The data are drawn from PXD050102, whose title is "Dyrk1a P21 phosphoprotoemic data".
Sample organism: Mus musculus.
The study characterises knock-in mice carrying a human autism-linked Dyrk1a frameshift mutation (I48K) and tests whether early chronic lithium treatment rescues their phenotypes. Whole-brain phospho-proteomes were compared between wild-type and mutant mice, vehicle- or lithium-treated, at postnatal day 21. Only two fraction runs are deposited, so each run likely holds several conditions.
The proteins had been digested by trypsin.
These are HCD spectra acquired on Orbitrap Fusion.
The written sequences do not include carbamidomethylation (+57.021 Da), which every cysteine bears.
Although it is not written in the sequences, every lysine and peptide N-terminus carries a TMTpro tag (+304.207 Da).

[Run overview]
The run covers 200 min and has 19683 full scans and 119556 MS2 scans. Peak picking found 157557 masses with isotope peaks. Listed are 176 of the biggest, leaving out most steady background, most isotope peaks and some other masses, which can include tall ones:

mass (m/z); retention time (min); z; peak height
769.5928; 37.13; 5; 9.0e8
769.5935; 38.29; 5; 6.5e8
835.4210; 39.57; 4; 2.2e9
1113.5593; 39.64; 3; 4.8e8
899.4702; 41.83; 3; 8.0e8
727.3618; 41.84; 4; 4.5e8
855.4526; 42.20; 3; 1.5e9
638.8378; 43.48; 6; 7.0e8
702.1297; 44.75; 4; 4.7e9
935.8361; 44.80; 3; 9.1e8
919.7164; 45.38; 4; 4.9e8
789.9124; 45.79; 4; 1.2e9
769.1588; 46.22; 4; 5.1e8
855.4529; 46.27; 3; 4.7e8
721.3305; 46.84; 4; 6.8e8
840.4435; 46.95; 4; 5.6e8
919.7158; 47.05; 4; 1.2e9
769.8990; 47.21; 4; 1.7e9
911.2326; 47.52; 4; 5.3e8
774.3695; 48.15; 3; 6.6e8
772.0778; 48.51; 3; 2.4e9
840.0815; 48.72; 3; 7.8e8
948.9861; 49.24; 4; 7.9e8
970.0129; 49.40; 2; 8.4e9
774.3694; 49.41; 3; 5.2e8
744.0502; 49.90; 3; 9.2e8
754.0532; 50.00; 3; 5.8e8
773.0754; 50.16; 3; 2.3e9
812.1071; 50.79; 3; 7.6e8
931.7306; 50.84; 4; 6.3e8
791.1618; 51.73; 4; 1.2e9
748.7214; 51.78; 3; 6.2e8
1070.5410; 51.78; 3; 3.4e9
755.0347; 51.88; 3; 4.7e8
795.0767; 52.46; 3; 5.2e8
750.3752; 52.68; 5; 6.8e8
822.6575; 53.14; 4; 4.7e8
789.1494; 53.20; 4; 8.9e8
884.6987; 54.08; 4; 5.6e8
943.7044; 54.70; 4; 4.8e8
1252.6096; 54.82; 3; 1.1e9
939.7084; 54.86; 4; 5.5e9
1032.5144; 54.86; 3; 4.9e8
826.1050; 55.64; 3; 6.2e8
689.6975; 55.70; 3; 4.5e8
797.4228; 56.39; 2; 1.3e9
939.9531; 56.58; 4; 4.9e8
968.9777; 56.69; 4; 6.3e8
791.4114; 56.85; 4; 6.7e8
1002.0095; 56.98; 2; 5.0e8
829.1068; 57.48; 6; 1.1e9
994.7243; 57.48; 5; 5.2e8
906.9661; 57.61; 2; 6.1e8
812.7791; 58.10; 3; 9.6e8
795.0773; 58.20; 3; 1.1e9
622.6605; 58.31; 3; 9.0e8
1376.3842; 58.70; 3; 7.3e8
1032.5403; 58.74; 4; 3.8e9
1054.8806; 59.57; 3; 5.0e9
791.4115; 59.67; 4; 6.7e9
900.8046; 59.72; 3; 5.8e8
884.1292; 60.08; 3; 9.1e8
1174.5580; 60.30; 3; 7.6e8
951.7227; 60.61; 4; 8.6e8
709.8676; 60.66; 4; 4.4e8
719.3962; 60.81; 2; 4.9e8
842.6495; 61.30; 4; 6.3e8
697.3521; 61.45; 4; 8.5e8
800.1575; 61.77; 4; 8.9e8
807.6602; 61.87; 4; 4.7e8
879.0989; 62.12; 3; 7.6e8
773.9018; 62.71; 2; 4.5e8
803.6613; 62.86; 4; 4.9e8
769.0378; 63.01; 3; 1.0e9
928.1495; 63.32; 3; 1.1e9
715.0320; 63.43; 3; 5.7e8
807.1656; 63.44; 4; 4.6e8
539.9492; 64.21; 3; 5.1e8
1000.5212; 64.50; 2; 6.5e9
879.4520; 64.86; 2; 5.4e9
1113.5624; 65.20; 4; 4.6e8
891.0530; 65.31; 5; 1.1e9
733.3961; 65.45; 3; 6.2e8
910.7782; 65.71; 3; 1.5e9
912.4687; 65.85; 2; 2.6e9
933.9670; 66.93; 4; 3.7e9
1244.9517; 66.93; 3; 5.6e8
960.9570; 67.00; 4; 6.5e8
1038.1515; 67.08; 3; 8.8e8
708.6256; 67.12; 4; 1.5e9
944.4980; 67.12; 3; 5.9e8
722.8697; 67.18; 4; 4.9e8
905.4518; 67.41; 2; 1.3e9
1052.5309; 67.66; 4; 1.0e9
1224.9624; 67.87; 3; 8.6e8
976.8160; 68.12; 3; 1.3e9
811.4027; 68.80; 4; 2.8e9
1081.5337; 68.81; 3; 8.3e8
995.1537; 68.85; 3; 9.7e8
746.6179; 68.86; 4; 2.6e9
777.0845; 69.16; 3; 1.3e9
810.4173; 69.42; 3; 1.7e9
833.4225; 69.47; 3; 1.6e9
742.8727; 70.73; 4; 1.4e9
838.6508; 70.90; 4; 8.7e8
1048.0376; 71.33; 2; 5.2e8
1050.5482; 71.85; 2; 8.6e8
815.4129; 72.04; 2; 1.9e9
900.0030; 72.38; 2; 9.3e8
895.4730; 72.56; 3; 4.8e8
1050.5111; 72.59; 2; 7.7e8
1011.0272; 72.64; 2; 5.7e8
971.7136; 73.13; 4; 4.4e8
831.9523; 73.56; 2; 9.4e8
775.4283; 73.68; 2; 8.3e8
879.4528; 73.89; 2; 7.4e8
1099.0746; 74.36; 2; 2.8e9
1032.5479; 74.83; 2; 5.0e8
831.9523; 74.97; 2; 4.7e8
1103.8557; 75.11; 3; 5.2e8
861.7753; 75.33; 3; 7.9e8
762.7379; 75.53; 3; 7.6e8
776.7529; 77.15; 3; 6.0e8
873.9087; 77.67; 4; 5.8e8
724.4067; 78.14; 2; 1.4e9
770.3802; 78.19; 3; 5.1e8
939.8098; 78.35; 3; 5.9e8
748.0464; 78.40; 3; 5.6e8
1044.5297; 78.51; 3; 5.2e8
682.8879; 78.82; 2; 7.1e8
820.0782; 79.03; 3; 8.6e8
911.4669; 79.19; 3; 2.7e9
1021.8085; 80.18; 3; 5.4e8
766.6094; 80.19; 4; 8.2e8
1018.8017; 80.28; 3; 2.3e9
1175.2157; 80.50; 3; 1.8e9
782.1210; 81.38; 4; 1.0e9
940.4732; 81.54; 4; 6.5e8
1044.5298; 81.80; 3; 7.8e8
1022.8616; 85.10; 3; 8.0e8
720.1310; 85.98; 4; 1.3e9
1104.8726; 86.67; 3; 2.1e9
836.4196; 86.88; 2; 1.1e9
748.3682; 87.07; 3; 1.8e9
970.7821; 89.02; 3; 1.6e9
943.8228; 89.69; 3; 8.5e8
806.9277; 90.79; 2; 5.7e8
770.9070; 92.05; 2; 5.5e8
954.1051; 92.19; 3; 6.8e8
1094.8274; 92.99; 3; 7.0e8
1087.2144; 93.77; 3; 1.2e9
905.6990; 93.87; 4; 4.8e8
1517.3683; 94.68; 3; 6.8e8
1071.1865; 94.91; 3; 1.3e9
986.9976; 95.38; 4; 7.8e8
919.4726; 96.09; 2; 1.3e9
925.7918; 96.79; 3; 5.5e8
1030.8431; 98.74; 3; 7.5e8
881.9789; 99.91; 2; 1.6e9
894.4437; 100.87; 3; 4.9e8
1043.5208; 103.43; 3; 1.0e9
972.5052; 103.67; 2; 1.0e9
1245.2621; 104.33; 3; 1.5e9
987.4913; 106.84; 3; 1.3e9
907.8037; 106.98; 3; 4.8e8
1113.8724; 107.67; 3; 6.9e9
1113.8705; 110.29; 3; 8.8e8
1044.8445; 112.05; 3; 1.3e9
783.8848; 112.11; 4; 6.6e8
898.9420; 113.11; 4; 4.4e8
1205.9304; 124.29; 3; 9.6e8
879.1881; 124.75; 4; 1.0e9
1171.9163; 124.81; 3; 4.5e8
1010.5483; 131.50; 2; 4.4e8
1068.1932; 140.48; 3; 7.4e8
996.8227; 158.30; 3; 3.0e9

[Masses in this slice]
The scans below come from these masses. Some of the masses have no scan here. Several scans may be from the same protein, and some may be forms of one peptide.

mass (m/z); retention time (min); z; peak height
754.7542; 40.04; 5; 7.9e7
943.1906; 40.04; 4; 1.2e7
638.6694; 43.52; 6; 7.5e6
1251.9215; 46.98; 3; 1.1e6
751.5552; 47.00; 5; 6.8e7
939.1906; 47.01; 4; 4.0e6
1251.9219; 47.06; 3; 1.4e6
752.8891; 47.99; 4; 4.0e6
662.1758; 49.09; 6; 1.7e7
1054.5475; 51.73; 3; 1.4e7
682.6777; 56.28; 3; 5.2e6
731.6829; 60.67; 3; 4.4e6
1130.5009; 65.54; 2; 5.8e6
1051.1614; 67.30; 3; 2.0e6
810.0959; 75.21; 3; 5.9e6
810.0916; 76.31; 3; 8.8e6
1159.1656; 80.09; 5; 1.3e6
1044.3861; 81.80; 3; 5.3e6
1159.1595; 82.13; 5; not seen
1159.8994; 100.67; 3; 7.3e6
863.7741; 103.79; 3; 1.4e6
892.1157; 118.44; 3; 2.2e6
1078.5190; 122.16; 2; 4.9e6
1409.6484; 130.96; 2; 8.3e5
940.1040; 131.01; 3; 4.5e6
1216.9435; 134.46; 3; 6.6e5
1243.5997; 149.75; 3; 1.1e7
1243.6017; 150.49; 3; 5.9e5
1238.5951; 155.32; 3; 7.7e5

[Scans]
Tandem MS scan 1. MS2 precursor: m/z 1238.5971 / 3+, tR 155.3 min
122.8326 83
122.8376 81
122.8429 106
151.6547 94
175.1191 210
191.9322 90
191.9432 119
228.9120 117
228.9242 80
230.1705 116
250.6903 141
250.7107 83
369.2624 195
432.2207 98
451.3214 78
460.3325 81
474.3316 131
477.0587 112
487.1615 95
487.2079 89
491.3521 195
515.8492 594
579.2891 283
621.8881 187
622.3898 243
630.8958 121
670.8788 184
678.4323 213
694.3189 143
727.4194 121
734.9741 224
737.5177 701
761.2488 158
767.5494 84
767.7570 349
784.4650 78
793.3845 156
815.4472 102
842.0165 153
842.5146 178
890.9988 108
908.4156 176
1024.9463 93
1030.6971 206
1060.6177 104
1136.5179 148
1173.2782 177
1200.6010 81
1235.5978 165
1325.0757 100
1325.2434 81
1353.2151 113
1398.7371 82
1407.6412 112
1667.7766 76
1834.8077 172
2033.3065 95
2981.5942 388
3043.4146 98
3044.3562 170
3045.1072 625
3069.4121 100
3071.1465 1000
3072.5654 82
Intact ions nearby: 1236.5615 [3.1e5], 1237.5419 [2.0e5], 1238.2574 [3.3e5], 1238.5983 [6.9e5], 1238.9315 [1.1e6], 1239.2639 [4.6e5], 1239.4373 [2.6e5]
Peak identities: {"175.1191": "y(1)", "432.2207": "y(4)", "579.2891": "y(5)", "694.3189": "y(6)", "793.3845": "y(7)", "908.4156": "y(8)", "1136.5179": "y(10)", "1235.5978": "y(11)", "1407.6412": "y(13)", "1834.8077": "y(17)", "737.5177": "b(1)", "369.2624": "b(1)^2", "474.3316": "b(3)^2", "670.8788": "b(6)^2", "727.4194": "b(7)^2", "1024.9463": "y(19)-H3PO4^2", "1030.6971": "b(4)-H3PO4", "515.8492": "b(4)-H3PO4^2", "621.8881": "b(6)-H3PO4^2", "678.4323": "b(7)-H3PO4^2", "734.9741": "b(8)-H3PO4^2", "890.9988": "b(10)-H3PO4^2", "622.3898": "b(6)-H3PO4^2 M+1"}
Match: KPIT(+79.97)PDLLMT(+79.97)PSDQGDVDLDVDFAADR with an M+1 precursor
Confidence in the match: 99%

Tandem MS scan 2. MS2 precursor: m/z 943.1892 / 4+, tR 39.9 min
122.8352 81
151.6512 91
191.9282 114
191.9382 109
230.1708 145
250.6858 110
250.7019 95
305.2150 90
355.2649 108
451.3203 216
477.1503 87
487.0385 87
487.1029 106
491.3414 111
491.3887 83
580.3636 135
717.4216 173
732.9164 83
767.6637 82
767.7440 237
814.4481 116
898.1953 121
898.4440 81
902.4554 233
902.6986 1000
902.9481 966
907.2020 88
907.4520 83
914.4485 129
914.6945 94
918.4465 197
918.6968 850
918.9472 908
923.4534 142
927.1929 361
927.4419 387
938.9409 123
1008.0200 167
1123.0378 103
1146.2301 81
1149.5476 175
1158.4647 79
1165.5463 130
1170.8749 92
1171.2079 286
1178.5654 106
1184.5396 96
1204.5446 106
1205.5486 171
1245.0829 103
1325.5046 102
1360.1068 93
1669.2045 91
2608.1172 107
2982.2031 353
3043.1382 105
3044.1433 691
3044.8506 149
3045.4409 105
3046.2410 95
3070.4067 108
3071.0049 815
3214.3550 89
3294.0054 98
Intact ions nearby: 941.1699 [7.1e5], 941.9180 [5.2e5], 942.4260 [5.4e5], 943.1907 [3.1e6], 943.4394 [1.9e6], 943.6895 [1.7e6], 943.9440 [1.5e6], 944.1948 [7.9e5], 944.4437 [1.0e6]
Peak identities: {"451.3203": "y(1)", "580.3636": "y(2)", "717.4216": "y(3)", "732.9164": "y(7)^2", "814.4481": "y(8)^2", "1008.0200": "y(11)^2", "1123.0378": "y(13)^2", "1245.0829": "y(15)^2", "1360.1068": "y(17)^2", "1178.5654": "y(14)-H2O^2", "1149.5476": "b(4)-NH3", "918.6968": "prec-H3PO4^4", "927.1929": "prec-CH4SO^4", "938.9409": "prec-NH3^4", "305.2150": "intact tag", "918.9472": "prec-H3PO4^4 M+1", "927.4419": "prec-CH4SO^4 M+1"}
Match: KM(+15.99)S(+79.97)DDDEDDEEEYGKEEHEK
Confidence in the match: 90%

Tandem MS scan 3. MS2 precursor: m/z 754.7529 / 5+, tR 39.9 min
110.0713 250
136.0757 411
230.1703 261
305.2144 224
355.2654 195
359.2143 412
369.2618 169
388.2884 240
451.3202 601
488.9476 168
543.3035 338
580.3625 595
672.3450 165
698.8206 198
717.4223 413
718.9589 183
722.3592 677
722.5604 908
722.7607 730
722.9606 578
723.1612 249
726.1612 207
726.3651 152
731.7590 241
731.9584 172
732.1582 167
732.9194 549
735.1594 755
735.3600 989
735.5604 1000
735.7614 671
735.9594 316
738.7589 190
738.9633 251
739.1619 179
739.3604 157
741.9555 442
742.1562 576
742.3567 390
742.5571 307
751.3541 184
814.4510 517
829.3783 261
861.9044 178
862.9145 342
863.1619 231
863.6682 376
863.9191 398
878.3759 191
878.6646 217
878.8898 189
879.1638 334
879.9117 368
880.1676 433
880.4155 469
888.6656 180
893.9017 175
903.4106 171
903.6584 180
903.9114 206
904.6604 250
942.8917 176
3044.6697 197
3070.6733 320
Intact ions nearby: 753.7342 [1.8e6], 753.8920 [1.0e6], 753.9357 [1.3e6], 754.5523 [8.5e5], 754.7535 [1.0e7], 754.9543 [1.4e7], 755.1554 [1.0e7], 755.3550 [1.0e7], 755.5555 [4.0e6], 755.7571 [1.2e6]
The same neutral mass as scan 2, at another charge and at about the same time. Shared peaks include scan 2's y(1), y(2), y(3), y(7)^2 and y(8)^2.
Peak identities: {"451.3202": "y(1)", "580.3625": "y(2)", "717.4223": "y(3)", "359.2143": "y(3)^2", "732.9194": "y(7)^2", "488.9476": "y(7)^3", "814.4510": "y(8)^2", "543.3035": "y(8)^3", "672.3450": "y(11)^3", "369.2618": "b(1)^2", "698.8206": "b(6)^2", "878.3759": "b(9)^2", "942.8917": "b(10)^2", "829.3783": "b(9)-H3PO4^2", "893.9017": "b(10)-H3PO4^2", "735.1594": "prec-H3PO4^5", "741.9555": "prec-CH4SO^5", "751.3541": "prec-NH3^5", "110.0713": "Imm-H", "136.0757": "Imm-Y", "305.2144": "intact tag", "735.3600": "prec-H3PO4^5 M+1", "735.5604": "prec-H3PO4^5 M+2", "735.7614": "prec-H3PO4^5 M+3", "742.1562": "prec-CH4SO^5 M+1", "742.3567": "prec-CH4SO^5 M+2", "742.5571": "prec-CH4SO^5 M+3"}
Match: KM(+15.99)S(+79.97)DDDEDDEEEYGKEEHEK
Confidence in the match: 90%

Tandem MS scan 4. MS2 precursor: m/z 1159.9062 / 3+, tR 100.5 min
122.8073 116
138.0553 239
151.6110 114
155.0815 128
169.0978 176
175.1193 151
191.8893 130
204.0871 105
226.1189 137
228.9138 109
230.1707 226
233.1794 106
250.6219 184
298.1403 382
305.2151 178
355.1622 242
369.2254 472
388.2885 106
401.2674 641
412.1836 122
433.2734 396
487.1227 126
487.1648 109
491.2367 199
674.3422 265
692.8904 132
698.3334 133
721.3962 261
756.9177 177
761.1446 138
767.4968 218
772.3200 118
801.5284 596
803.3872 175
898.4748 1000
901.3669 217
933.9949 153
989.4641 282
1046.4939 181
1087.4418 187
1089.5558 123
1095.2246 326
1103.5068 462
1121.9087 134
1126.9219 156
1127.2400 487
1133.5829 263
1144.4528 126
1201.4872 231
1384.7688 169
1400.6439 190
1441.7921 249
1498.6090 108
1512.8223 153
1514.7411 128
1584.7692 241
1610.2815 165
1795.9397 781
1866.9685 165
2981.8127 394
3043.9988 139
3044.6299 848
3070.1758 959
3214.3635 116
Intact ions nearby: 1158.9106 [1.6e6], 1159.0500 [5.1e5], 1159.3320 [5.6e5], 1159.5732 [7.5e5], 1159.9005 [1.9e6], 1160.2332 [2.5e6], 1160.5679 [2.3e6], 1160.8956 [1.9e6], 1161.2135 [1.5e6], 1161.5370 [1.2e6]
Peak identities: {"175.1193": "y(1)", "369.2254": "y(3)", "801.5284": "y(4)", "401.2674": "y(4)^2", "1384.7688": "y(9)", "692.8904": "y(9)^2", "1441.7921": "y(10)", "721.3962": "y(10)^2", "1512.8223": "y(11)", "756.9177": "y(11)^2", "1795.9397": "y(14)", "898.4748": "y(14)^2", "1866.9685": "y(15)", "933.9949": "y(15)^2", "433.2734": "b(1)", "772.3200": "b(4)", "901.3669": "b(5)", "1087.4418": "b(6)", "1201.4872": "b(8)", "1498.6090": "b(11)", "674.3422": "b(4)-H3PO4", "803.3872": "b(5)-H3PO4", "989.4641": "b(6)-H3PO4", "1046.4939": "b(7)-H3PO4", "1103.5068": "b(8)-H3PO4", "1400.6439": "b(11)-H3PO4", "1584.7692": "b(13)-H3PO4", "1127.2400": "prec-H3PO4^3", "155.0815": "int GP", "169.0978": "int PA", "226.1189": "int GPA", "298.1403": "int PAE", "355.1622": "int GPAE", "412.1836": "int PGEAG", "305.2151": "intact tag"}
Match: QGS(+79.97)DEWGGPAELAPGEAGPGWQDKPPR
Confidence in the match: 99%

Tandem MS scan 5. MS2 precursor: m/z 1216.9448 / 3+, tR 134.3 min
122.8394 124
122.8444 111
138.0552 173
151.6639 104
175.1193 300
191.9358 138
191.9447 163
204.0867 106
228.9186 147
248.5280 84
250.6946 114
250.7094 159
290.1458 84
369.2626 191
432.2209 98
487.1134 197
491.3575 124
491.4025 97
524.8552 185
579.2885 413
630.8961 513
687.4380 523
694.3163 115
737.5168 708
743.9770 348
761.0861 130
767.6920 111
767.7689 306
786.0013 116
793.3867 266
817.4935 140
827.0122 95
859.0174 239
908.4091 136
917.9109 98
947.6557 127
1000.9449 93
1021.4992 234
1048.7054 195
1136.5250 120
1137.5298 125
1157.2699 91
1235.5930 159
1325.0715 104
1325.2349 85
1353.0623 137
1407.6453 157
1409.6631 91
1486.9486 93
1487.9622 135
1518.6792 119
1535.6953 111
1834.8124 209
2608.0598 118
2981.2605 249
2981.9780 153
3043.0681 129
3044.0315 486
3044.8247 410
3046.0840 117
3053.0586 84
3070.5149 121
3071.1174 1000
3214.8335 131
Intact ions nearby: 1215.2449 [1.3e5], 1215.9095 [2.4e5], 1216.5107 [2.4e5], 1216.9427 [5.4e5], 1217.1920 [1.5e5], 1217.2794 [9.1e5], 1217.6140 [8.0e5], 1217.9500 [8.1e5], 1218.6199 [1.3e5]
Peak identities: {"175.1193": "y(1)", "290.1458": "y(2)", "432.2209": "y(4)", "579.2885": "y(5)", "694.3163": "y(6)", "793.3867": "y(7)", "908.4091": "y(8)", "1021.4992": "y(9)", "1136.5250": "y(10)", "1235.5930": "y(11)", "1407.6453": "y(13)", "1535.6953": "y(14)", "1834.8124": "y(17)", "917.9109": "y(17)^2", "737.5168": "b(1)", "369.2626": "b(1)^2", "947.6557": "b(3)", "1048.7054": "b(4)", "524.8552": "b(4)^2", "630.8961": "b(6)^2", "687.4380": "b(7)^2", "1486.9486": "b(8)", "743.9770": "b(8)^2", "817.4935": "b(9)^2", "3070.5149": "b(22)", "1518.6792": "y(14)-NH3", "859.0174": "b(10)-H3PO4^2", "1137.5298": "y(10) M+1", "1487.9622": "b(8) M+1"}
Match: KPITPDLLM(+15.99)T(+79.97)PSDQGDVDLDVDFAADR
Confidence in the match: 99%

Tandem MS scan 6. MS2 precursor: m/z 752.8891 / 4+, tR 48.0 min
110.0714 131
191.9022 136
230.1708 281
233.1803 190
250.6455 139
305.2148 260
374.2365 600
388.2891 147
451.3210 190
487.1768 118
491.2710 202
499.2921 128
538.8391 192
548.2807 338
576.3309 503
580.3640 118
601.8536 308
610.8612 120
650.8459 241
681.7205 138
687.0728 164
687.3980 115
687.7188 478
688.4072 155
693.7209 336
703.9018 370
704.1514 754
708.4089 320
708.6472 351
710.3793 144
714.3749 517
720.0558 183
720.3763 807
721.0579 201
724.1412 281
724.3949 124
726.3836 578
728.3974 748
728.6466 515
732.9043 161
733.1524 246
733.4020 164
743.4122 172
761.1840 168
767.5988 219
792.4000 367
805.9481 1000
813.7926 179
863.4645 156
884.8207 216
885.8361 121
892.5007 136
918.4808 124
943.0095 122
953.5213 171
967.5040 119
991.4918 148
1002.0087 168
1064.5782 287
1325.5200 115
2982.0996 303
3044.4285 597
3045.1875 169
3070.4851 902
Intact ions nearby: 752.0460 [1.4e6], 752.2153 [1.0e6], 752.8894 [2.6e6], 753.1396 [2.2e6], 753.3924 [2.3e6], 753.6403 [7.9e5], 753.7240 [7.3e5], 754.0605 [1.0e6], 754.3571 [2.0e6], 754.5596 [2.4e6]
Peak identities: {"451.3210": "y(1)", "580.3640": "y(2)", "805.9481": "y(8)^2", "863.4645": "y(9)^2", "650.8459": "b(6)-H3PO4^2", "728.3974": "prec-H3PO4^4", "305.2148": "intact tag", "728.6466": "prec-H3PO4^4 M+1"}
Match: S(+79.97)PT(+79.97)KTDPKNEEEEK
Confidence in the match: 45%
Competing matches: S(+79.97)PTKT(+79.97)DPKNEEEEK (45%)

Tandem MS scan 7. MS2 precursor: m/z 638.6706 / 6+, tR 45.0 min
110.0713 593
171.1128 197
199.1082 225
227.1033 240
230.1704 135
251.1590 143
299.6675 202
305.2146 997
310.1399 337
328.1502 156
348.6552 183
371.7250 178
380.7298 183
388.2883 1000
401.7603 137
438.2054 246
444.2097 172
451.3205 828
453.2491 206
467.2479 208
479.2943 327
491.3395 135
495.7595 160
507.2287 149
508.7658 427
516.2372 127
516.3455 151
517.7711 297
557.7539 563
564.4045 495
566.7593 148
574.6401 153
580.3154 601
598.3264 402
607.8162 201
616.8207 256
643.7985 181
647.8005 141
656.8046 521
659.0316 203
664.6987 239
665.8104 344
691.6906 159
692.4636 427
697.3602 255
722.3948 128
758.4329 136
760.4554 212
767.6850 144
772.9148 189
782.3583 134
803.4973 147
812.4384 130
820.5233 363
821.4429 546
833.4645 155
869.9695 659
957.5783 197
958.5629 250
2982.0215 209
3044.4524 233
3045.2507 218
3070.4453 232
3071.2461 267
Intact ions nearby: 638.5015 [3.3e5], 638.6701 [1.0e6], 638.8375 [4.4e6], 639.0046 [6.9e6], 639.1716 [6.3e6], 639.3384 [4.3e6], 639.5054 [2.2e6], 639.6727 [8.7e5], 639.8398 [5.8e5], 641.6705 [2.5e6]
Peak identities: no ion series assigned
Match: unknown

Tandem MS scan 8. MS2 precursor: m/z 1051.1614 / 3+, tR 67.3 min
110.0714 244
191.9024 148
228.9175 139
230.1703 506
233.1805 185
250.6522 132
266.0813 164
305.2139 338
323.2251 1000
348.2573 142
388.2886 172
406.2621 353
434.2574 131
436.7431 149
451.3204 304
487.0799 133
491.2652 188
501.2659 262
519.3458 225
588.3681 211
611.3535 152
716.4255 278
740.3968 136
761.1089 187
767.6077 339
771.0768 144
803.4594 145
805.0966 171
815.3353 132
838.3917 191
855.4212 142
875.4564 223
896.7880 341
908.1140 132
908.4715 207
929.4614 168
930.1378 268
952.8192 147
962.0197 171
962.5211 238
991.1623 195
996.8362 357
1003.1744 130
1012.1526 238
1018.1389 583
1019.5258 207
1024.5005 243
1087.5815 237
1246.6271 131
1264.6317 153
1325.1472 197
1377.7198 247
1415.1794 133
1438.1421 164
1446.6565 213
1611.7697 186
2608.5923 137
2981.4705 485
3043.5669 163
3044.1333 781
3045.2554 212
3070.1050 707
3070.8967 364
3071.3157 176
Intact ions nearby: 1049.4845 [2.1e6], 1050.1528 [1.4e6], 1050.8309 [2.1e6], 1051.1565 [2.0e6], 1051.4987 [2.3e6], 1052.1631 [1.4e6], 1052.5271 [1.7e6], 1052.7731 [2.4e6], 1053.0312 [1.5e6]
Peak identities: {"451.3204": "y(1)", "1246.6271": "y(8)", "406.2621": "b(1)", "1264.6317": "b(9)", "305.2139": "intact tag"}
Match: TAFQDNPGEQEGPETTQS(+79.97)AGRDK
Confidence in the match: 20%
Competing matches: TAFQDNPGEQEGPETT(+79.97)QSAGRDK (5%); TAFQDNPGEQEGPET(+79.97)TQSAGRDK (5%)

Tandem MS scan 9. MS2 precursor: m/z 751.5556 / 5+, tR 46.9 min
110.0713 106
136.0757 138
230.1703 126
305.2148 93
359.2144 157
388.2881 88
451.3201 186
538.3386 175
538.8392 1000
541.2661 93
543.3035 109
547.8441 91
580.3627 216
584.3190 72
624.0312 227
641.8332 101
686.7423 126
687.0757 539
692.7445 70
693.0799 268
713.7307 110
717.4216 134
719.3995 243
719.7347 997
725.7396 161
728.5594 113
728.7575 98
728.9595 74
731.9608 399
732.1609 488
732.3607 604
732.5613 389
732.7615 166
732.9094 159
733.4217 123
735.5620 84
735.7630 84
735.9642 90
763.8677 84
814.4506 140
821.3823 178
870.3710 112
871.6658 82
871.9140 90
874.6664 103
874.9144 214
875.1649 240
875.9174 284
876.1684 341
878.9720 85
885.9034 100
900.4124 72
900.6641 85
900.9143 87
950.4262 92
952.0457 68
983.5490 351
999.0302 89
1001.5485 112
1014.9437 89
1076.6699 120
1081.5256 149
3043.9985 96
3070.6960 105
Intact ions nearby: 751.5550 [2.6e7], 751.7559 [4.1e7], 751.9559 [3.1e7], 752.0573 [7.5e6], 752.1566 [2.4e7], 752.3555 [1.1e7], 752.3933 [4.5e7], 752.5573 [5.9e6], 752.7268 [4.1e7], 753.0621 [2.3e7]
Against scan 2, the neutral mass is about 15.99 Da lighter. Shared peaks include that scan's y(1), y(2), y(3) and y(8)^2.
Peak identities: {"451.3201": "y(1)", "580.3627": "y(2)", "717.4216": "y(3)", "359.2144": "y(3)^2", "814.4506": "y(8)^2", "543.3035": "y(8)^3", "878.9720": "y(9)^2", "870.3710": "b(9)^2", "584.3190": "b(5)-H3PO4^2", "641.8332": "b(6)-H3PO4^2", "763.8677": "b(8)-H3PO4^2", "821.3823": "b(9)-H3PO4^2", "885.9034": "b(10)-H3PO4^2", "950.4262": "b(11)-H3PO4^2", "1014.9437": "b(12)-H3PO4^2", "731.9608": "prec-H3PO4^5", "110.0713": "Imm-H", "136.0757": "Imm-Y", "305.2148": "intact tag", "732.1609": "prec-H3PO4^5 M+1", "732.3607": "prec-H3PO4^5 M+2", "732.5613": "prec-H3PO4^5 M+3"}
Match: KMS(+79.97)DDDEDDEEEYGKEEHEK
Confidence in the match: 99%

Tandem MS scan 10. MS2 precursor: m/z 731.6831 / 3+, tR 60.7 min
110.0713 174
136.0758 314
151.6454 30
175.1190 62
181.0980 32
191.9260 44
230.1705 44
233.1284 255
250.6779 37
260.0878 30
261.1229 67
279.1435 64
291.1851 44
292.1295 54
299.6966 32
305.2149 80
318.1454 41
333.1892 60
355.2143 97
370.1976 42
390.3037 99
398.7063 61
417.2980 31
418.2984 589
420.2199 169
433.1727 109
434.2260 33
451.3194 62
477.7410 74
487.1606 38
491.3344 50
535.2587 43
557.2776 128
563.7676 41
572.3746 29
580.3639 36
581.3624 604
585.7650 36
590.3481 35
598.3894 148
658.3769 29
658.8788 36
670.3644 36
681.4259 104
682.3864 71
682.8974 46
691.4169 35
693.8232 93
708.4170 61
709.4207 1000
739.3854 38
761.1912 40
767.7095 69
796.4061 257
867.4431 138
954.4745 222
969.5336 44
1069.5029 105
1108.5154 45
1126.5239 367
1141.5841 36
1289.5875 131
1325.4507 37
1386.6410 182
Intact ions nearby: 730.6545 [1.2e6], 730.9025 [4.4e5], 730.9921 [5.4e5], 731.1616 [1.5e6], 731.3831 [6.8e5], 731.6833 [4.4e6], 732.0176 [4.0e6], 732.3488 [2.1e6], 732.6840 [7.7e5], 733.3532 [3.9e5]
Peak identities: {"175.1190": "y(1)", "333.1892": "y(3)", "420.2199": "y(4)", "557.2776": "y(5)", "279.1435": "y(5)^2", "670.3644": "y(6)", "418.2984": "b(1)", "581.3624": "b(2)", "709.4207": "b(3)", "969.5336": "b(5)", "1141.5841": "b(7)", "739.3854": "y(7)-H3PO4", "370.1976": "y(7)-H3PO4^2", "796.4061": "y(8)-H3PO4", "398.7063": "y(8)-H3PO4^2", "867.4431": "y(9)-H3PO4", "434.2260": "y(9)-H3PO4^2", "954.4745": "y(10)-H3PO4", "477.7410": "y(10)-H3PO4^2", "1069.5029": "y(11)-H3PO4", "535.2587": "y(11)-H3PO4^2", "1126.5239": "y(12)-H3PO4", "563.7676": "y(12)-H3PO4^2", "1289.5875": "y(13)-H3PO4", "1386.6410": "y(14)-H3PO4", "693.8232": "y(14)-H3PO4^2", "691.4169": "b(3)-H2O", "390.3037": "a(1)", "681.4259": "a(3)", "233.1284": "int PY-CO", "260.0878": "int GDS", "261.1229": "int PY", "292.1295": "int YQ", "318.1454": "int PYG", "433.1727": "int PYGD", "110.0713": "Imm-H", "136.0758": "Imm-Y", "305.2149": "intact tag"}
Match: LYQPYGDSAGS(+79.97)LHSASR
Confidence in the match: 99%

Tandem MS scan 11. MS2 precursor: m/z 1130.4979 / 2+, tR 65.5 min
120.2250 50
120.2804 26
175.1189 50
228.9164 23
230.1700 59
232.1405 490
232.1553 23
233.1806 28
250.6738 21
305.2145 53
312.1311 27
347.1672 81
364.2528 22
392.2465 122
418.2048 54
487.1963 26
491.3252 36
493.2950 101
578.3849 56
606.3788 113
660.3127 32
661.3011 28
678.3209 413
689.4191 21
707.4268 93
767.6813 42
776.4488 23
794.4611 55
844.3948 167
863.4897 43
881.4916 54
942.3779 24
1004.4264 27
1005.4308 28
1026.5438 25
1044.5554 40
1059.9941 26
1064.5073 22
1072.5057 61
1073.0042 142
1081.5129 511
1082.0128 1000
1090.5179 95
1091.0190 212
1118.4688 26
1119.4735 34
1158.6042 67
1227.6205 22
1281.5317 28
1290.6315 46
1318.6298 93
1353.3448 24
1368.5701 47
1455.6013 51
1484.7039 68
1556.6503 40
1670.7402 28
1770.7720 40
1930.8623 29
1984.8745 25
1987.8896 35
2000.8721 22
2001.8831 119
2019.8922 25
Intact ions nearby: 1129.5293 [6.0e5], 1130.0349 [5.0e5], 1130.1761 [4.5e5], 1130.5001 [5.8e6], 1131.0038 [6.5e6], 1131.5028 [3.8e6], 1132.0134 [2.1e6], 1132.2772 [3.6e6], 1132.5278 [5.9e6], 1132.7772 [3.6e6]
Peak identities: {"175.1189": "y(1)", "232.1405": "y(2)", "347.1672": "y(3)", "418.2048": "y(4)", "678.3209": "y(6)", "942.3779": "y(8)", "392.2465": "b(1)", "493.2950": "b(2)", "606.3788": "b(3)", "707.4268": "b(4)", "794.4611": "b(5)", "881.4916": "b(6)", "1044.5554": "b(7)", "1158.6042": "b(8)", "1318.6298": "b(9)", "660.3127": "y(6)-H2O", "661.3011": "y(6)-NH3", "844.3948": "y(8)-H3PO4", "1004.4264": "y(9)-H3PO4", "1118.4688": "y(10)-H3PO4", "1281.5317": "y(11)-H3PO4", "1368.5701": "y(12)-H3PO4", "1455.6013": "y(13)-H3PO4", "1556.6503": "y(14)-H3PO4", "1770.7720": "y(16)-H3PO4", "689.4191": "b(4)-H2O", "776.4488": "b(5)-H2O", "1026.5438": "b(7)-H2O", "1484.7039": "b(11)-H3PO4", "1987.8896": "b(16)-H3PO4", "364.2528": "a(1)", "578.3849": "a(3)", "1290.6315": "a(9)", "1081.5129": "prec-H3PO4^2", "305.2145": "intact tag", "1005.4308": "y(9)-H3PO4 M+1", "1082.0128": "prec-H3PO4^2 M+1", "1119.4735": "y(10)-H3PO4 M+1"}
Match: STLTSSYNCPS(+79.97)PYADGR
Confidence in the match: 99%

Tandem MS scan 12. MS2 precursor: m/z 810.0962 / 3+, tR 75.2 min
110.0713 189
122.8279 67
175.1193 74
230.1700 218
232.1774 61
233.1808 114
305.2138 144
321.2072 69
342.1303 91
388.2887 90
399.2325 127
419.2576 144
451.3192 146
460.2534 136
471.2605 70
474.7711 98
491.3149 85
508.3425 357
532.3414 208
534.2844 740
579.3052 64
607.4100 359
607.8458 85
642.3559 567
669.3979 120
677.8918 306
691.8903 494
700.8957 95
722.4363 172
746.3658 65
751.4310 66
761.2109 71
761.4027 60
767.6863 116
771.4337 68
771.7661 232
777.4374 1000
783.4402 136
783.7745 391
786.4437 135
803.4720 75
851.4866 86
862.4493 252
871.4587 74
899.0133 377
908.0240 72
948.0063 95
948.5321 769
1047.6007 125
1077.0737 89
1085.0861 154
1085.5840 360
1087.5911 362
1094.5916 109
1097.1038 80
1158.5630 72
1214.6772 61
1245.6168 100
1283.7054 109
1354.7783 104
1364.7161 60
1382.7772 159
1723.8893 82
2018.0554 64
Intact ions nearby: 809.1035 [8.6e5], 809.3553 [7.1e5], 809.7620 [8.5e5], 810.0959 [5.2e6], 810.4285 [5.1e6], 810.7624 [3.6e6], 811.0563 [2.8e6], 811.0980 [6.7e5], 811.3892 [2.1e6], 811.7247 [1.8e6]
Peak identities: {"451.3192": "y(1)", "508.3425": "y(2)", "607.4100": "y(3)", "722.4363": "y(4)", "851.4866": "y(5)", "948.5321": "y(6)", "474.7711": "y(6)^2", "1047.6007": "y(7)", "948.0063": "y(14)^2", "419.2576": "b(1)", "534.2844": "b(2)", "803.4720": "b(4)", "1214.6772": "b(8)", "607.8458": "b(8)^2", "491.3149": "y(2)-NH3", "899.0133": "y(14)-H3PO4^2", "786.4437": "b(4)-NH3", "1283.7054": "b(9)-H3PO4", "642.3559": "b(9)-H3PO4^2", "1382.7772": "b(10)-H3PO4", "691.8903": "b(10)-H3PO4^2", "1723.8893": "b(13)-H3PO4", "862.4493": "b(13)-H3PO4^2", "777.4374": "prec-H3PO4^3", "342.1303": "int PED", "305.2138": "intact tag"}
Match: NDIRPLSNS(+79.97)VPEDVGK
Confidence in the match: 95%

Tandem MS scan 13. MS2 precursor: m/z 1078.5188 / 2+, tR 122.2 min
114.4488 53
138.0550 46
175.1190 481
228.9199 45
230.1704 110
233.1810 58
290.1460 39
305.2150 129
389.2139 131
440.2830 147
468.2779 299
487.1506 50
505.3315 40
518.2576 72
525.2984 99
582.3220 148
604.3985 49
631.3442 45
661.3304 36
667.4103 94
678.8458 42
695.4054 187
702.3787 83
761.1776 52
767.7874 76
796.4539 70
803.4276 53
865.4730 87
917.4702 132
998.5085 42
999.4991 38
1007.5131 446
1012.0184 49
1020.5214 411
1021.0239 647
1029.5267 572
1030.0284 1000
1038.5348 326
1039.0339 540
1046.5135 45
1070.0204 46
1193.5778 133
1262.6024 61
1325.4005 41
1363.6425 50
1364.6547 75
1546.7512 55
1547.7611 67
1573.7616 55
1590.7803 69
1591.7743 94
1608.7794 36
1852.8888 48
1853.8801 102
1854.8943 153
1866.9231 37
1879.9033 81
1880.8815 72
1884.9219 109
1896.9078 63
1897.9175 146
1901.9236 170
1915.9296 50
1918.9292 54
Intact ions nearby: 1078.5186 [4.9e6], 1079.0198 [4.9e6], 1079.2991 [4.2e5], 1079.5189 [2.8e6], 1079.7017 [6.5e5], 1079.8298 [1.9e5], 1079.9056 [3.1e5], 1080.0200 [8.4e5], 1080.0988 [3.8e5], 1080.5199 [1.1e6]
Peak identities: {"175.1190": "y(1)", "290.1460": "y(2)", "389.2139": "y(3)", "518.2576": "y(4)", "631.3442": "y(5)", "702.3787": "y(6)", "803.4276": "y(7)", "917.4702": "y(8)", "1046.5135": "y(9)", "1193.5778": "y(10)", "468.2779": "b(1)", "525.2984": "b(2)", "582.3220": "b(3)", "695.4054": "b(4)", "796.4539": "b(5)", "1262.6024": "y(11)-H3PO4", "1363.6425": "y(12)-H3PO4", "1590.7803": "y(15)-H3PO4", "865.4730": "b(6)-H3PO4", "440.2830": "a(1)", "667.4103": "a(4)", "1029.5267": "prec-H3PO4^2", "305.2150": "intact tag", "1030.0284": "prec-H3PO4^2 M+1", "1364.6547": "y(12)-H3PO4 M+1", "1591.7743": "y(15)-H3PO4 M+1"}
Match: YGGITS(+79.97)FENTAIEVDR
Confidence in the match: 99%

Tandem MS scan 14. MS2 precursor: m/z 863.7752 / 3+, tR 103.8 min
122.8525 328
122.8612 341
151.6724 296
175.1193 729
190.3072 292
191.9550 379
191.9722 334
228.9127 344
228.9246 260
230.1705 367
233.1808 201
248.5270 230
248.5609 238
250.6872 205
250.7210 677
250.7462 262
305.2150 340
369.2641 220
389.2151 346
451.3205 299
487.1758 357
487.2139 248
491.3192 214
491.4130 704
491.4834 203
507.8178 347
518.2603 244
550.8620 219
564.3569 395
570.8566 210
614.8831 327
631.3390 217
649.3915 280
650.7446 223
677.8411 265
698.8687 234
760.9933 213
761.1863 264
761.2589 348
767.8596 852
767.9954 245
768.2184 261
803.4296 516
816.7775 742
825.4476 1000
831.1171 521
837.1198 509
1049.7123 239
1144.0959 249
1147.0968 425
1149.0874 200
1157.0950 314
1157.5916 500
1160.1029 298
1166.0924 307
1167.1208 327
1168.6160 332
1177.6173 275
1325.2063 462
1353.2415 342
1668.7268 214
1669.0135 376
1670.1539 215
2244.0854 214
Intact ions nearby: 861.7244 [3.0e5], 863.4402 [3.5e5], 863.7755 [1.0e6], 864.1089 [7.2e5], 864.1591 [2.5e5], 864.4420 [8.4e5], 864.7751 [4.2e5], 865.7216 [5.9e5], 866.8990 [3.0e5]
Compared with scan 13, this peptide measures about 433.28 Da heavier. Recurring here: that scan's y(1), y(3), y(4), y(5) and y(7).
Peak identities: {"175.1193": "y(1)", "389.2151": "y(3)", "518.2603": "y(4)", "631.3390": "y(5)", "803.4296": "y(7)", "369.2641": "b(1)^2", "507.8178": "b(4)^2", "564.3569": "b(5)^2", "614.8831": "b(6)^2", "649.3915": "b(7)-H3PO4^2", "831.1171": "prec-H3PO4^3", "305.2150": "intact tag"}
Match: KYGGITS(+79.97)FEN(+0.98)TAIEVDR
Confidence in the match: 70%
Competing matches: KYGGITS(+79.97)FENTAIEVDR with an M+1 precursor (15%)

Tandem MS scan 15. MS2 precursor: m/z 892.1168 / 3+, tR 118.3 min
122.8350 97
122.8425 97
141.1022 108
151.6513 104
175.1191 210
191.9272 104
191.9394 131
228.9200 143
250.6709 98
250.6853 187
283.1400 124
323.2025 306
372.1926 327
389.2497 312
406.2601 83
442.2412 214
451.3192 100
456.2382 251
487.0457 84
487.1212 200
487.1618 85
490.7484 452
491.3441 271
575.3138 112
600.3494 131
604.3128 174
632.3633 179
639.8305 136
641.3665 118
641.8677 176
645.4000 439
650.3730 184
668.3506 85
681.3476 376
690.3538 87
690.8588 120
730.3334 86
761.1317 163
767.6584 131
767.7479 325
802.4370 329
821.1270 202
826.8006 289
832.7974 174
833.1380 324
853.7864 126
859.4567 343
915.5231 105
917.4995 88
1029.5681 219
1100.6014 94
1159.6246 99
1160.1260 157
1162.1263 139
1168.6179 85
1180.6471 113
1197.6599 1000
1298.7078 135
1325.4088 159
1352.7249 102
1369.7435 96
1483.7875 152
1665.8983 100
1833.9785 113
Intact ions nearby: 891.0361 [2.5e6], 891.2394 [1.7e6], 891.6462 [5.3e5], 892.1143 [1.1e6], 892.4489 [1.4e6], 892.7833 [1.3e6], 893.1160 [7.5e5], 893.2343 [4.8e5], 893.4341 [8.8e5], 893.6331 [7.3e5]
Peak identities: {"175.1191": "y(1)", "389.2497": "y(3)", "575.3138": "y(5)", "802.4370": "y(7)", "915.5231": "y(8)", "1029.5681": "y(9)", "1100.6014": "y(10)", "1197.6599": "y(11)", "1298.7078": "y(12)", "1369.7435": "y(13)", "1483.7875": "y(14)", "406.2601": "b(1)", "372.1926": "b(3)^2", "456.2382": "b(5)^2", "1352.7249": "y(13)-NH3", "1665.8983": "y(16)-H3PO4", "1833.9785": "y(18)-H3PO4", "917.4995": "y(18)-H3PO4^2", "645.4000": "b(3)-H3PO4", "323.2025": "b(3)-H3PO4^2", "490.7484": "b(6)-H3PO4^2", "604.3128": "b(8)-H3PO4^2", "639.8305": "b(9)-H3PO4^2", "690.3538": "b(10)-H3PO4^2", "730.3334": "b(10)-H2O^2", "859.4567": "prec-H3PO4^3", "283.1400": "int PAN", "690.8588": "b(10)-H3PO4^2 M+1"}
Match: TRT(+79.97)PAS(+79.97)INATPANINLADLTR
Confidence in the match: 95%

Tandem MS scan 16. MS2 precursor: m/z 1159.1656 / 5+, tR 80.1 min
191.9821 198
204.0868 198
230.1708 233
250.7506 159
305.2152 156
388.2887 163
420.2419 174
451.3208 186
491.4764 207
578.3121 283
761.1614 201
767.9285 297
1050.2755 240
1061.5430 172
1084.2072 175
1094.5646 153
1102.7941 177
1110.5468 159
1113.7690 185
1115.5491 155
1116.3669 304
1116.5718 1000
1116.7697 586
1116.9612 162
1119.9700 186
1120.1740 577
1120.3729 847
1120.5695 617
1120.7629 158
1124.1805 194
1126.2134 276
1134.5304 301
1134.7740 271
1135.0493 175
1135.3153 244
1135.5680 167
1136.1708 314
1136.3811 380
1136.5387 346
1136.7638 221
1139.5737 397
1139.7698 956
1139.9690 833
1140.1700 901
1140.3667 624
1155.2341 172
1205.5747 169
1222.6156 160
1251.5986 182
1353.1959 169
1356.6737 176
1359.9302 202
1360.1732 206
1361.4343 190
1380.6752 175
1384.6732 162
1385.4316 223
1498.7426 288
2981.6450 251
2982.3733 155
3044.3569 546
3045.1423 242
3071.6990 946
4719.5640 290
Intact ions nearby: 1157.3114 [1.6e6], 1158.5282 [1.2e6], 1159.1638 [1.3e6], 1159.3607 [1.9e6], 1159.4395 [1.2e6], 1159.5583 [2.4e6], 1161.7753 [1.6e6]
Peak identities: {"451.3208": "y(1)", "1498.7426": "y(11)", "1116.5718": "y(15)^2", "1222.6156": "y(17)^2", "420.2419": "b(1)", "578.3121": "b(3)", "1384.6732": "y(10)-NH3", "1139.5737": "prec-H3PO4^5", "305.2152": "intact tag", "1139.7698": "prec-H3PO4^5 M+1", "1139.9690": "prec-H3PO4^5 M+2", "1140.1700": "prec-H3PO4^5 M+3"}
Match: DSAPELNVS(+79.97)S(+79.97)SETEEDKEEAKPDGEKDPDFNQSNGSTK
Confidence in the match: 15%
Competing matches: DSAPELNVS(+79.97)SS(+79.97)ETEEDKEEAKPDGEKDPDFNQSNGSTK (15%); DSAPELNVSS(+79.97)S(+79.97)ETEEDKEEAKPDGEKDPDFNQSNGSTK (10%); DSAPELNVS(+79.97)SSET(+79.97)EEDKEEAKPDGEKDPDFNQSNGSTK (5%)

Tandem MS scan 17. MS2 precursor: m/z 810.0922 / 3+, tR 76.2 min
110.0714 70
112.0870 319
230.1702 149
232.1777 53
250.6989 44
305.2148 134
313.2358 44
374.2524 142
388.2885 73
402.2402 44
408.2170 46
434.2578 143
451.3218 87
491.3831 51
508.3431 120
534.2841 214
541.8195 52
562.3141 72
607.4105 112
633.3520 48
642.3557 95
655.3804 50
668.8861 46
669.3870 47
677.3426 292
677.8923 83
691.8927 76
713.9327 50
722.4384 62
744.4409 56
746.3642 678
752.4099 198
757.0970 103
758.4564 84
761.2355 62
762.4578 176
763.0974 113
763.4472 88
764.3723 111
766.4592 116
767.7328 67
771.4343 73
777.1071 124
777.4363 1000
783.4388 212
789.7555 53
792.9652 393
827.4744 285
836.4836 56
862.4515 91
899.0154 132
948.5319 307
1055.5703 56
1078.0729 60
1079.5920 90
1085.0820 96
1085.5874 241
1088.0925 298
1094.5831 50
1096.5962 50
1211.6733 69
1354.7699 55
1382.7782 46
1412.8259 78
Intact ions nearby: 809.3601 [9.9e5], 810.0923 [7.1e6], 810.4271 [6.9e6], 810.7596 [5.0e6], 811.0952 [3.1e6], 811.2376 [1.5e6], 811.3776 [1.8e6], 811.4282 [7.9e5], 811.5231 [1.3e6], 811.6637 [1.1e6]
The same precursor as scan 12. A modification may sit on another residue here, which would move the fragments between the two sites. Shared peaks include that scan's b(2), y(1), y(2), y(3), y(4) and y(6).
Peak identities: {"451.3218": "y(1)", "508.3431": "y(2)", "607.4105": "y(3)", "722.4384": "y(4)", "948.5319": "y(6)", "534.2841": "b(2)", "402.2402": "b(4)^2", "899.0154": "y(14)-H3PO4^2", "541.8195": "b(7)-H3PO4^2", "642.3557": "b(9)-H3PO4^2", "1382.7782": "b(10)-H3PO4", "691.8927": "b(10)-H3PO4^2", "862.4515": "b(13)-H3PO4^2", "777.4363": "prec-H3PO4^3", "112.0870": "Imm-R-NH3", "305.2148": "intact tag"}
Match: NDIRPLS(+79.97)NSVPEDVGK
Confidence in the match: 90%
Competing matches: NDIRPLSNS(+79.97)VPEDVGK (5%)

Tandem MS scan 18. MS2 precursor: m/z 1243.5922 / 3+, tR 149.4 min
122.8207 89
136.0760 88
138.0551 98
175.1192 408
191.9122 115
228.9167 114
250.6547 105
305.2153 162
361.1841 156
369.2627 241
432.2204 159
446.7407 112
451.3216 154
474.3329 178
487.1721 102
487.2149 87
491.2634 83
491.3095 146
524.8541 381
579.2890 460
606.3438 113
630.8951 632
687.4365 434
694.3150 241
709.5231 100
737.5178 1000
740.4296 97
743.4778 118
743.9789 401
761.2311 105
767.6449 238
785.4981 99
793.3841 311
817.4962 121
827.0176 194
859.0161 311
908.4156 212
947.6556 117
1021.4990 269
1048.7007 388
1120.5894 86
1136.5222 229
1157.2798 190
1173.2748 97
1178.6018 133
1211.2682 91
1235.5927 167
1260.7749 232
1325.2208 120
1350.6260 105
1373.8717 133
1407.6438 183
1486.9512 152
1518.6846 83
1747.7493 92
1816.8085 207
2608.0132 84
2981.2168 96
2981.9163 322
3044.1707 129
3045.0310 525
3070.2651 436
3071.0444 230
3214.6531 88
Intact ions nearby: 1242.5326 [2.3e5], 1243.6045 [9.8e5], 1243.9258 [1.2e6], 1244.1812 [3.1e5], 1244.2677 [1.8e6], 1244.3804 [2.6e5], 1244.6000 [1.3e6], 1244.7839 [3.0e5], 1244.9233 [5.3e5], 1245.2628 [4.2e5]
Compared with scan 5, the neutral mass is about 79.94 Da heavier. Recurring here: scan 5's y(5), y(6), y(7), y(8), y(9), y(10), y(11) and y(13).
Peak identities: {"175.1192": "y(1)", "361.1841": "y(3)", "432.2204": "y(4)", "579.2890": "y(5)", "694.3150": "y(6)", "793.3841": "y(7)", "908.4156": "y(8)", "1021.4990": "y(9)", "1136.5222": "y(10)", "1235.5927": "y(11)", "1350.6260": "y(12)", "1407.6438": "y(13)", "737.5178": "b(1)", "369.2627": "b(1)^2", "947.6556": "b(3)", "474.3329": "b(3)^2", "1048.7007": "b(4)", "524.8541": "b(4)^2", "1260.7749": "b(6)", "630.8951": "b(6)^2", "1373.8717": "b(7)", "687.4365": "b(7)^2", "1486.9512": "b(8)", "743.9789": "b(8)^2", "817.4962": "b(9)^2", "1518.6846": "y(14)-NH3", "1816.8085": "y(17)-H3PO4", "859.0161": "b(10)-H3PO4^2", "709.5231": "a(1)", "305.2153": "intact tag"}
Match: KPITPDLLM(+15.99)T(+79.97)PS(+79.97)DQGDVDLDVDFAADR
Confidence in the match: 99%

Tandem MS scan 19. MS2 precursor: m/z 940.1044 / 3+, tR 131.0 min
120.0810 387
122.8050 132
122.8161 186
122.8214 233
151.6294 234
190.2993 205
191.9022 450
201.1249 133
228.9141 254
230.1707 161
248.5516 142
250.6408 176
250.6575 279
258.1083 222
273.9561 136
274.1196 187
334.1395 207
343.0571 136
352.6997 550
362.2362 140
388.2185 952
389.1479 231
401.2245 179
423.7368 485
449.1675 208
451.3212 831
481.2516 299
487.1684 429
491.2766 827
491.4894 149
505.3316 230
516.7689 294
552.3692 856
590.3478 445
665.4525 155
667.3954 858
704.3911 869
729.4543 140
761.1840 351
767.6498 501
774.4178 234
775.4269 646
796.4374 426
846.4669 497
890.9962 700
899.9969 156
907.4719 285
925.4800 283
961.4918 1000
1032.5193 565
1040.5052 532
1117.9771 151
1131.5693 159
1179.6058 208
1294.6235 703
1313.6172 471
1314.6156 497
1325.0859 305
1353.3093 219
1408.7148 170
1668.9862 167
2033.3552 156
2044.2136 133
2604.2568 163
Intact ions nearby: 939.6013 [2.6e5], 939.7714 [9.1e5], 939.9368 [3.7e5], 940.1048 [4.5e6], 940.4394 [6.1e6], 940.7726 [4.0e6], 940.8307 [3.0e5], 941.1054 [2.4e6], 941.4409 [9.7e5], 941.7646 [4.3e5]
Peak identities: {"451.3212": "y(1)", "552.3692": "y(2)", "667.3954": "y(3)", "796.4374": "y(4)", "925.4800": "y(5)", "1040.5052": "y(6)", "362.2362": "b(1)", "491.2766": "b(2)", "590.3478": "b(3)", "704.3911": "b(4)", "775.4269": "b(5)", "846.4669": "b(6)", "961.4918": "b(7)", "1032.5193": "b(8)", "1179.6058": "b(9)", "1294.6235": "b(10)", "907.4719": "y(5)-H2O", "1313.6172": "y(9)-H3PO4", "258.1083": "int AAD", "334.1395": "int DAF", "449.1675": "int DAFD", "120.0810": "Imm-F", "1314.6156": "y(9)-H3PO4 M+1"}
Match: GEVNAADAFDIGS(+79.97)FDEEDTK
Confidence in the match: 99%

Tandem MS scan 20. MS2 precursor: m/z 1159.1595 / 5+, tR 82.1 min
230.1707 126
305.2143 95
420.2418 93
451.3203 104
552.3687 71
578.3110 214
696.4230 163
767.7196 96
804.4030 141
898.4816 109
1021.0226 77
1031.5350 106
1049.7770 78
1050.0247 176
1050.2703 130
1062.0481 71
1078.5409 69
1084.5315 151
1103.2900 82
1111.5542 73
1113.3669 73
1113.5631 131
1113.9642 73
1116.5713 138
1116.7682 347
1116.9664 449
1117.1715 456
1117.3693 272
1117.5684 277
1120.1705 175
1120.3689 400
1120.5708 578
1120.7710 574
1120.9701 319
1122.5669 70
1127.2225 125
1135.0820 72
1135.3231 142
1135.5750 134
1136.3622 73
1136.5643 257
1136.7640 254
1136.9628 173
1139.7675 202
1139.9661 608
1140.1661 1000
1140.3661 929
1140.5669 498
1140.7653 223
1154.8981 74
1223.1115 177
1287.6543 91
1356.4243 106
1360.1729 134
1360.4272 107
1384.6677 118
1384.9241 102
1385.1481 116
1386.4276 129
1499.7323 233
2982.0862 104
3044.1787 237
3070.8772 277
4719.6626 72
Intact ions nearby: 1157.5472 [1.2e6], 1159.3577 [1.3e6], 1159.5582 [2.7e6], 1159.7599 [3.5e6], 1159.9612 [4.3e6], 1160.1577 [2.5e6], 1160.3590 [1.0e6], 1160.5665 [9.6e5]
Peak identities: {"451.3203": "y(1)", "552.3687": "y(2)", "696.4230": "y(4)", "1116.5713": "y(15)^2", "420.2418": "b(1)", "578.3110": "b(3)", "804.4030": "b(5)", "1031.5350": "b(7)", "1122.5669": "y(8)-NH3", "1384.6677": "y(10)-NH3", "305.2143": "intact tag"}
Match: DSAPELNVS(+79.97)S(+79.97)SETEEDKEEAKPDGEKDPDFNQSNGSTK
Confidence in the match: 15%
Competing matches: DSAPELNVS(+79.97)SS(+79.97)ETEEDKEEAKPDGEKDPDFNQSNGSTK (15%); DSAPELNVSS(+79.97)S(+79.97)ETEEDKEEAKPDGEKDPDFNQSNGSTK (10%); DSAPELNVS(+79.97)SSET(+79.97)EEDKEEAKPDGEKDPDFNQSNGSTK (5%)

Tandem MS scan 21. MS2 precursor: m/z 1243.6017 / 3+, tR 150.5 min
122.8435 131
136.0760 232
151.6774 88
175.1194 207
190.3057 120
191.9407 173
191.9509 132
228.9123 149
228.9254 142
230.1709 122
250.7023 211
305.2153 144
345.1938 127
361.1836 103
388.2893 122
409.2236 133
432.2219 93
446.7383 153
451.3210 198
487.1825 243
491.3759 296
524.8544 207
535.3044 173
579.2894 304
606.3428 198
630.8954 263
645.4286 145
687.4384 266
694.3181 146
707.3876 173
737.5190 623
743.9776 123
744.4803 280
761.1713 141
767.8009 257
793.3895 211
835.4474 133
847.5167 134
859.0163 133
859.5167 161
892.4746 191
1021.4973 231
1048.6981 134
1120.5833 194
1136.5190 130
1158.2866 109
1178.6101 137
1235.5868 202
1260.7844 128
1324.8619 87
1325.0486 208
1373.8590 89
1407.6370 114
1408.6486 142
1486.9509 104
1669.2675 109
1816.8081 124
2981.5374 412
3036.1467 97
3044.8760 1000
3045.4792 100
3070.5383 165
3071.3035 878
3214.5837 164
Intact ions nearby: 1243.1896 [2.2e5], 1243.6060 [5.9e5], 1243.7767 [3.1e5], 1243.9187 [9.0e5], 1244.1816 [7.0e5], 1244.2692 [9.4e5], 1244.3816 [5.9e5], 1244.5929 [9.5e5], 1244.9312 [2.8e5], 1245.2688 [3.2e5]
Same precursor as scan 18. The peaks in common include scan 18's y(4), y(5), y(6), y(7), y(9), y(10), y(11) and y(13).
Peak identities: {"175.1194": "y(1)", "361.1836": "y(3)", "432.2219": "y(4)", "579.2894": "y(5)", "694.3181": "y(6)", "793.3895": "y(7)", "1021.4973": "y(9)", "1136.5190": "y(10)", "1235.5868": "y(11)", "1407.6370": "y(13)", "737.5190": "b(1)", "1048.6981": "b(4)", "524.8544": "b(4)^2", "1260.7844": "b(6)", "630.8954": "b(6)^2", "1373.8590": "b(7)", "687.4384": "b(7)^2", "1486.9509": "b(8)", "743.9776": "b(8)^2", "1816.8081": "y(17)-H3PO4", "859.0163": "b(10)-H3PO4^2", "305.2153": "intact tag", "859.5167": "b(10)-H3PO4^2 M+1", "1408.6486": "y(13) M+1"}
Match: KPITPDLLM(+15.99)T(+79.97)PS(+79.97)DQGDVDLDVDFAADR
Confidence in the match: 99%

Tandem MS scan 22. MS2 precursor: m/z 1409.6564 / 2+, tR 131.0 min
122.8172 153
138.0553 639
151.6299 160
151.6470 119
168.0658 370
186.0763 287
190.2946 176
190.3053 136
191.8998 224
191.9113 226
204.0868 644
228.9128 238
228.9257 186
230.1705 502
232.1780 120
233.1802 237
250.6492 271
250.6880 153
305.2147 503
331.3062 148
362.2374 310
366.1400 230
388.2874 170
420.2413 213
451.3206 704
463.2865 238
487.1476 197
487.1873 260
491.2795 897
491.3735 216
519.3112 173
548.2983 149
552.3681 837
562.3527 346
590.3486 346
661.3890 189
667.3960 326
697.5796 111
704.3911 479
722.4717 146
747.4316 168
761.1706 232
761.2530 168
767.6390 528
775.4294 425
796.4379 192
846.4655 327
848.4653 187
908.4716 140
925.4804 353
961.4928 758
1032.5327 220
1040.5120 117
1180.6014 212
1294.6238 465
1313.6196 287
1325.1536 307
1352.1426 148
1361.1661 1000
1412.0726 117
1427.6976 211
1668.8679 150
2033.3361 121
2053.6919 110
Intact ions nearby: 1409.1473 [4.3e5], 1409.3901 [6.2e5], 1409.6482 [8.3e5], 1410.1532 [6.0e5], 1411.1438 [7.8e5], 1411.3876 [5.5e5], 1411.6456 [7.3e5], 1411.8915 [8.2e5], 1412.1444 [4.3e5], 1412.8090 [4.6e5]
The same neutral mass as scan 19, at another charge and at about the same time. Shared peaks include scan 19's b(8), b(10), y(1), y(2), y(3), y(4), y(5) and y(6).
Peak identities: {"451.3206": "y(1)", "552.3681": "y(2)", "667.3960": "y(3)", "796.4379": "y(4)", "925.4804": "y(5)", "1040.5120": "y(6)", "362.2374": "b(1)", "491.2795": "b(2)", "590.3486": "b(3)", "704.3911": "b(4)", "775.4294": "b(5)", "846.4655": "b(6)", "961.4928": "b(7)", "1032.5327": "b(8)", "1294.6238": "b(10)", "1313.6196": "y(9)-H3PO4", "463.2865": "a(2)", "562.3527": "a(3)", "747.4316": "a(5)", "305.2147": "intact tag"}
Match: GEVNAADAFDIGS(+79.97)FDEEDTK
Confidence in the match: 99%

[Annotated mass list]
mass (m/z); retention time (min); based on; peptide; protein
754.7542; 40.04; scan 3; KM(+15.99)S(+79.97)DDDEDDEEEYGKEEHEK; Supt6h
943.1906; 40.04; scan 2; KM(+15.99)S(+79.97)DDDEDDEEEYGKEEHEK; Supt6h
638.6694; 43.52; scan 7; unlabelled; -
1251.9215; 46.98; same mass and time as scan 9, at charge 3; KMS(+79.97)DDDEDDEEEYGKEEHEK; Supt6h
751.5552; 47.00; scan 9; KMS(+79.97)DDDEDDEEEYGKEEHEK; Supt6h
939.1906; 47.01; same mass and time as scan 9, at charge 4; KMS(+79.97)DDDEDDEEEYGKEEHEK; Supt6h
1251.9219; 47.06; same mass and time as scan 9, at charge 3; KMS(+79.97)DDDEDDEEEYGKEEHEK; Supt6h
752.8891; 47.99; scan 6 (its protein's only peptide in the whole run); S(+79.97)PT(+79.97)KTDPKNEEEEK (site uncertain); Znf326 (rests on one peptide)
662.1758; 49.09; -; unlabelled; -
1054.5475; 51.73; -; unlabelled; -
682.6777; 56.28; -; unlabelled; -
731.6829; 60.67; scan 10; LYQPYGDSAGS(+79.97)LHSASR; Celsr2
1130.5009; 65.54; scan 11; STLTSSYNCPS(+79.97)PYADGR; Celsr2
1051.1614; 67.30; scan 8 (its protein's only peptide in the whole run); TAFQDNPGEQEGPETTQS(+79.97)AGRDK (only a guess); Cdk5rap2, if the peptide is right (rests on one peptide)
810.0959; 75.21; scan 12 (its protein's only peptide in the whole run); NDIRPLSNS(+79.97)VPEDVGK; Sgtb (rests on one peptide)
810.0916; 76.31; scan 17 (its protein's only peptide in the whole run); NDIRPLS(+79.97)NSVPEDVGK (site uncertain); Sgtb (rests on one peptide)
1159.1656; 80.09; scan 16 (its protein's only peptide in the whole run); DSAPELNVS(+79.97)S(+79.97)SETEEDKEEAKPDGEKDPDFNQSNGSTK (only a guess); Usp48, if the peptide is right (rests on one peptide)
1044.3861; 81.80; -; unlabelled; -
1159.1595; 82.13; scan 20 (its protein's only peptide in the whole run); DSAPELNVS(+79.97)S(+79.97)SETEEDKEEAKPDGEKDPDFNQSNGSTK (only a guess); Usp48, if the peptide is right (rests on one peptide)
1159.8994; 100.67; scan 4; QGS(+79.97)DEWGGPAELAPGEAGPGWQDKPPR; Samd4b
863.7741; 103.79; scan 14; KYGGITS(+79.97)FEN(+0.98)TAIEVDR (uncertain); Slc6a7
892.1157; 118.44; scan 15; TRT(+79.97)PAS(+79.97)INATPANINLADLTR; Supt6h
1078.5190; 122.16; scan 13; YGGITS(+79.97)FENTAIEVDR; Slc6a7
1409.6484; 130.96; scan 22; GEVNAADAFDIGS(+79.97)FDEEDTK; Grk2 (or a close relative)
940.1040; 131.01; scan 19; GEVNAADAFDIGS(+79.97)FDEEDTK; Grk2 (or a close relative)
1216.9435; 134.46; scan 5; KPITPDLLM(+15.99)T(+79.97)PSDQGDVDLDVDFAADR; Slc6a7
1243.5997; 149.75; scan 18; KPITPDLLM(+15.99)T(+79.97)PS(+79.97)DQGDVDLDVDFAADR; Slc6a7
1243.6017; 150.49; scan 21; KPITPDLLM(+15.99)T(+79.97)PS(+79.97)DQGDVDLDVDFAADR; Slc6a7
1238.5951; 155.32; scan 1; KPIT(+79.97)PDLLMT(+79.97)PSDQGDVDLDVDFAADR with an M+1 precursor; Slc6a7

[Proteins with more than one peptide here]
- Scans 1, 5, 13, 14, 18 and 21: 3 peptides of Sodium-dependent proline transporter (Slc6a7, Q6PGE7). These scans cover residues 11-37 and 610-626 of its 637 residues.
- Scans 2, 3, 9 and 15: 2 peptides of Transcription elongation factor SPT6 (Supt6h, Q62383). These scans cover residues 123-142 and 1530-1550 of its 1726 residues.
- Scans 10 and 11: 2 peptides of Cadherin EGF LAG seven-pass G-type receptor 2 (Celsr2, Q9R0M0). These scans cover residues 2638-2671 of its 2919 residues.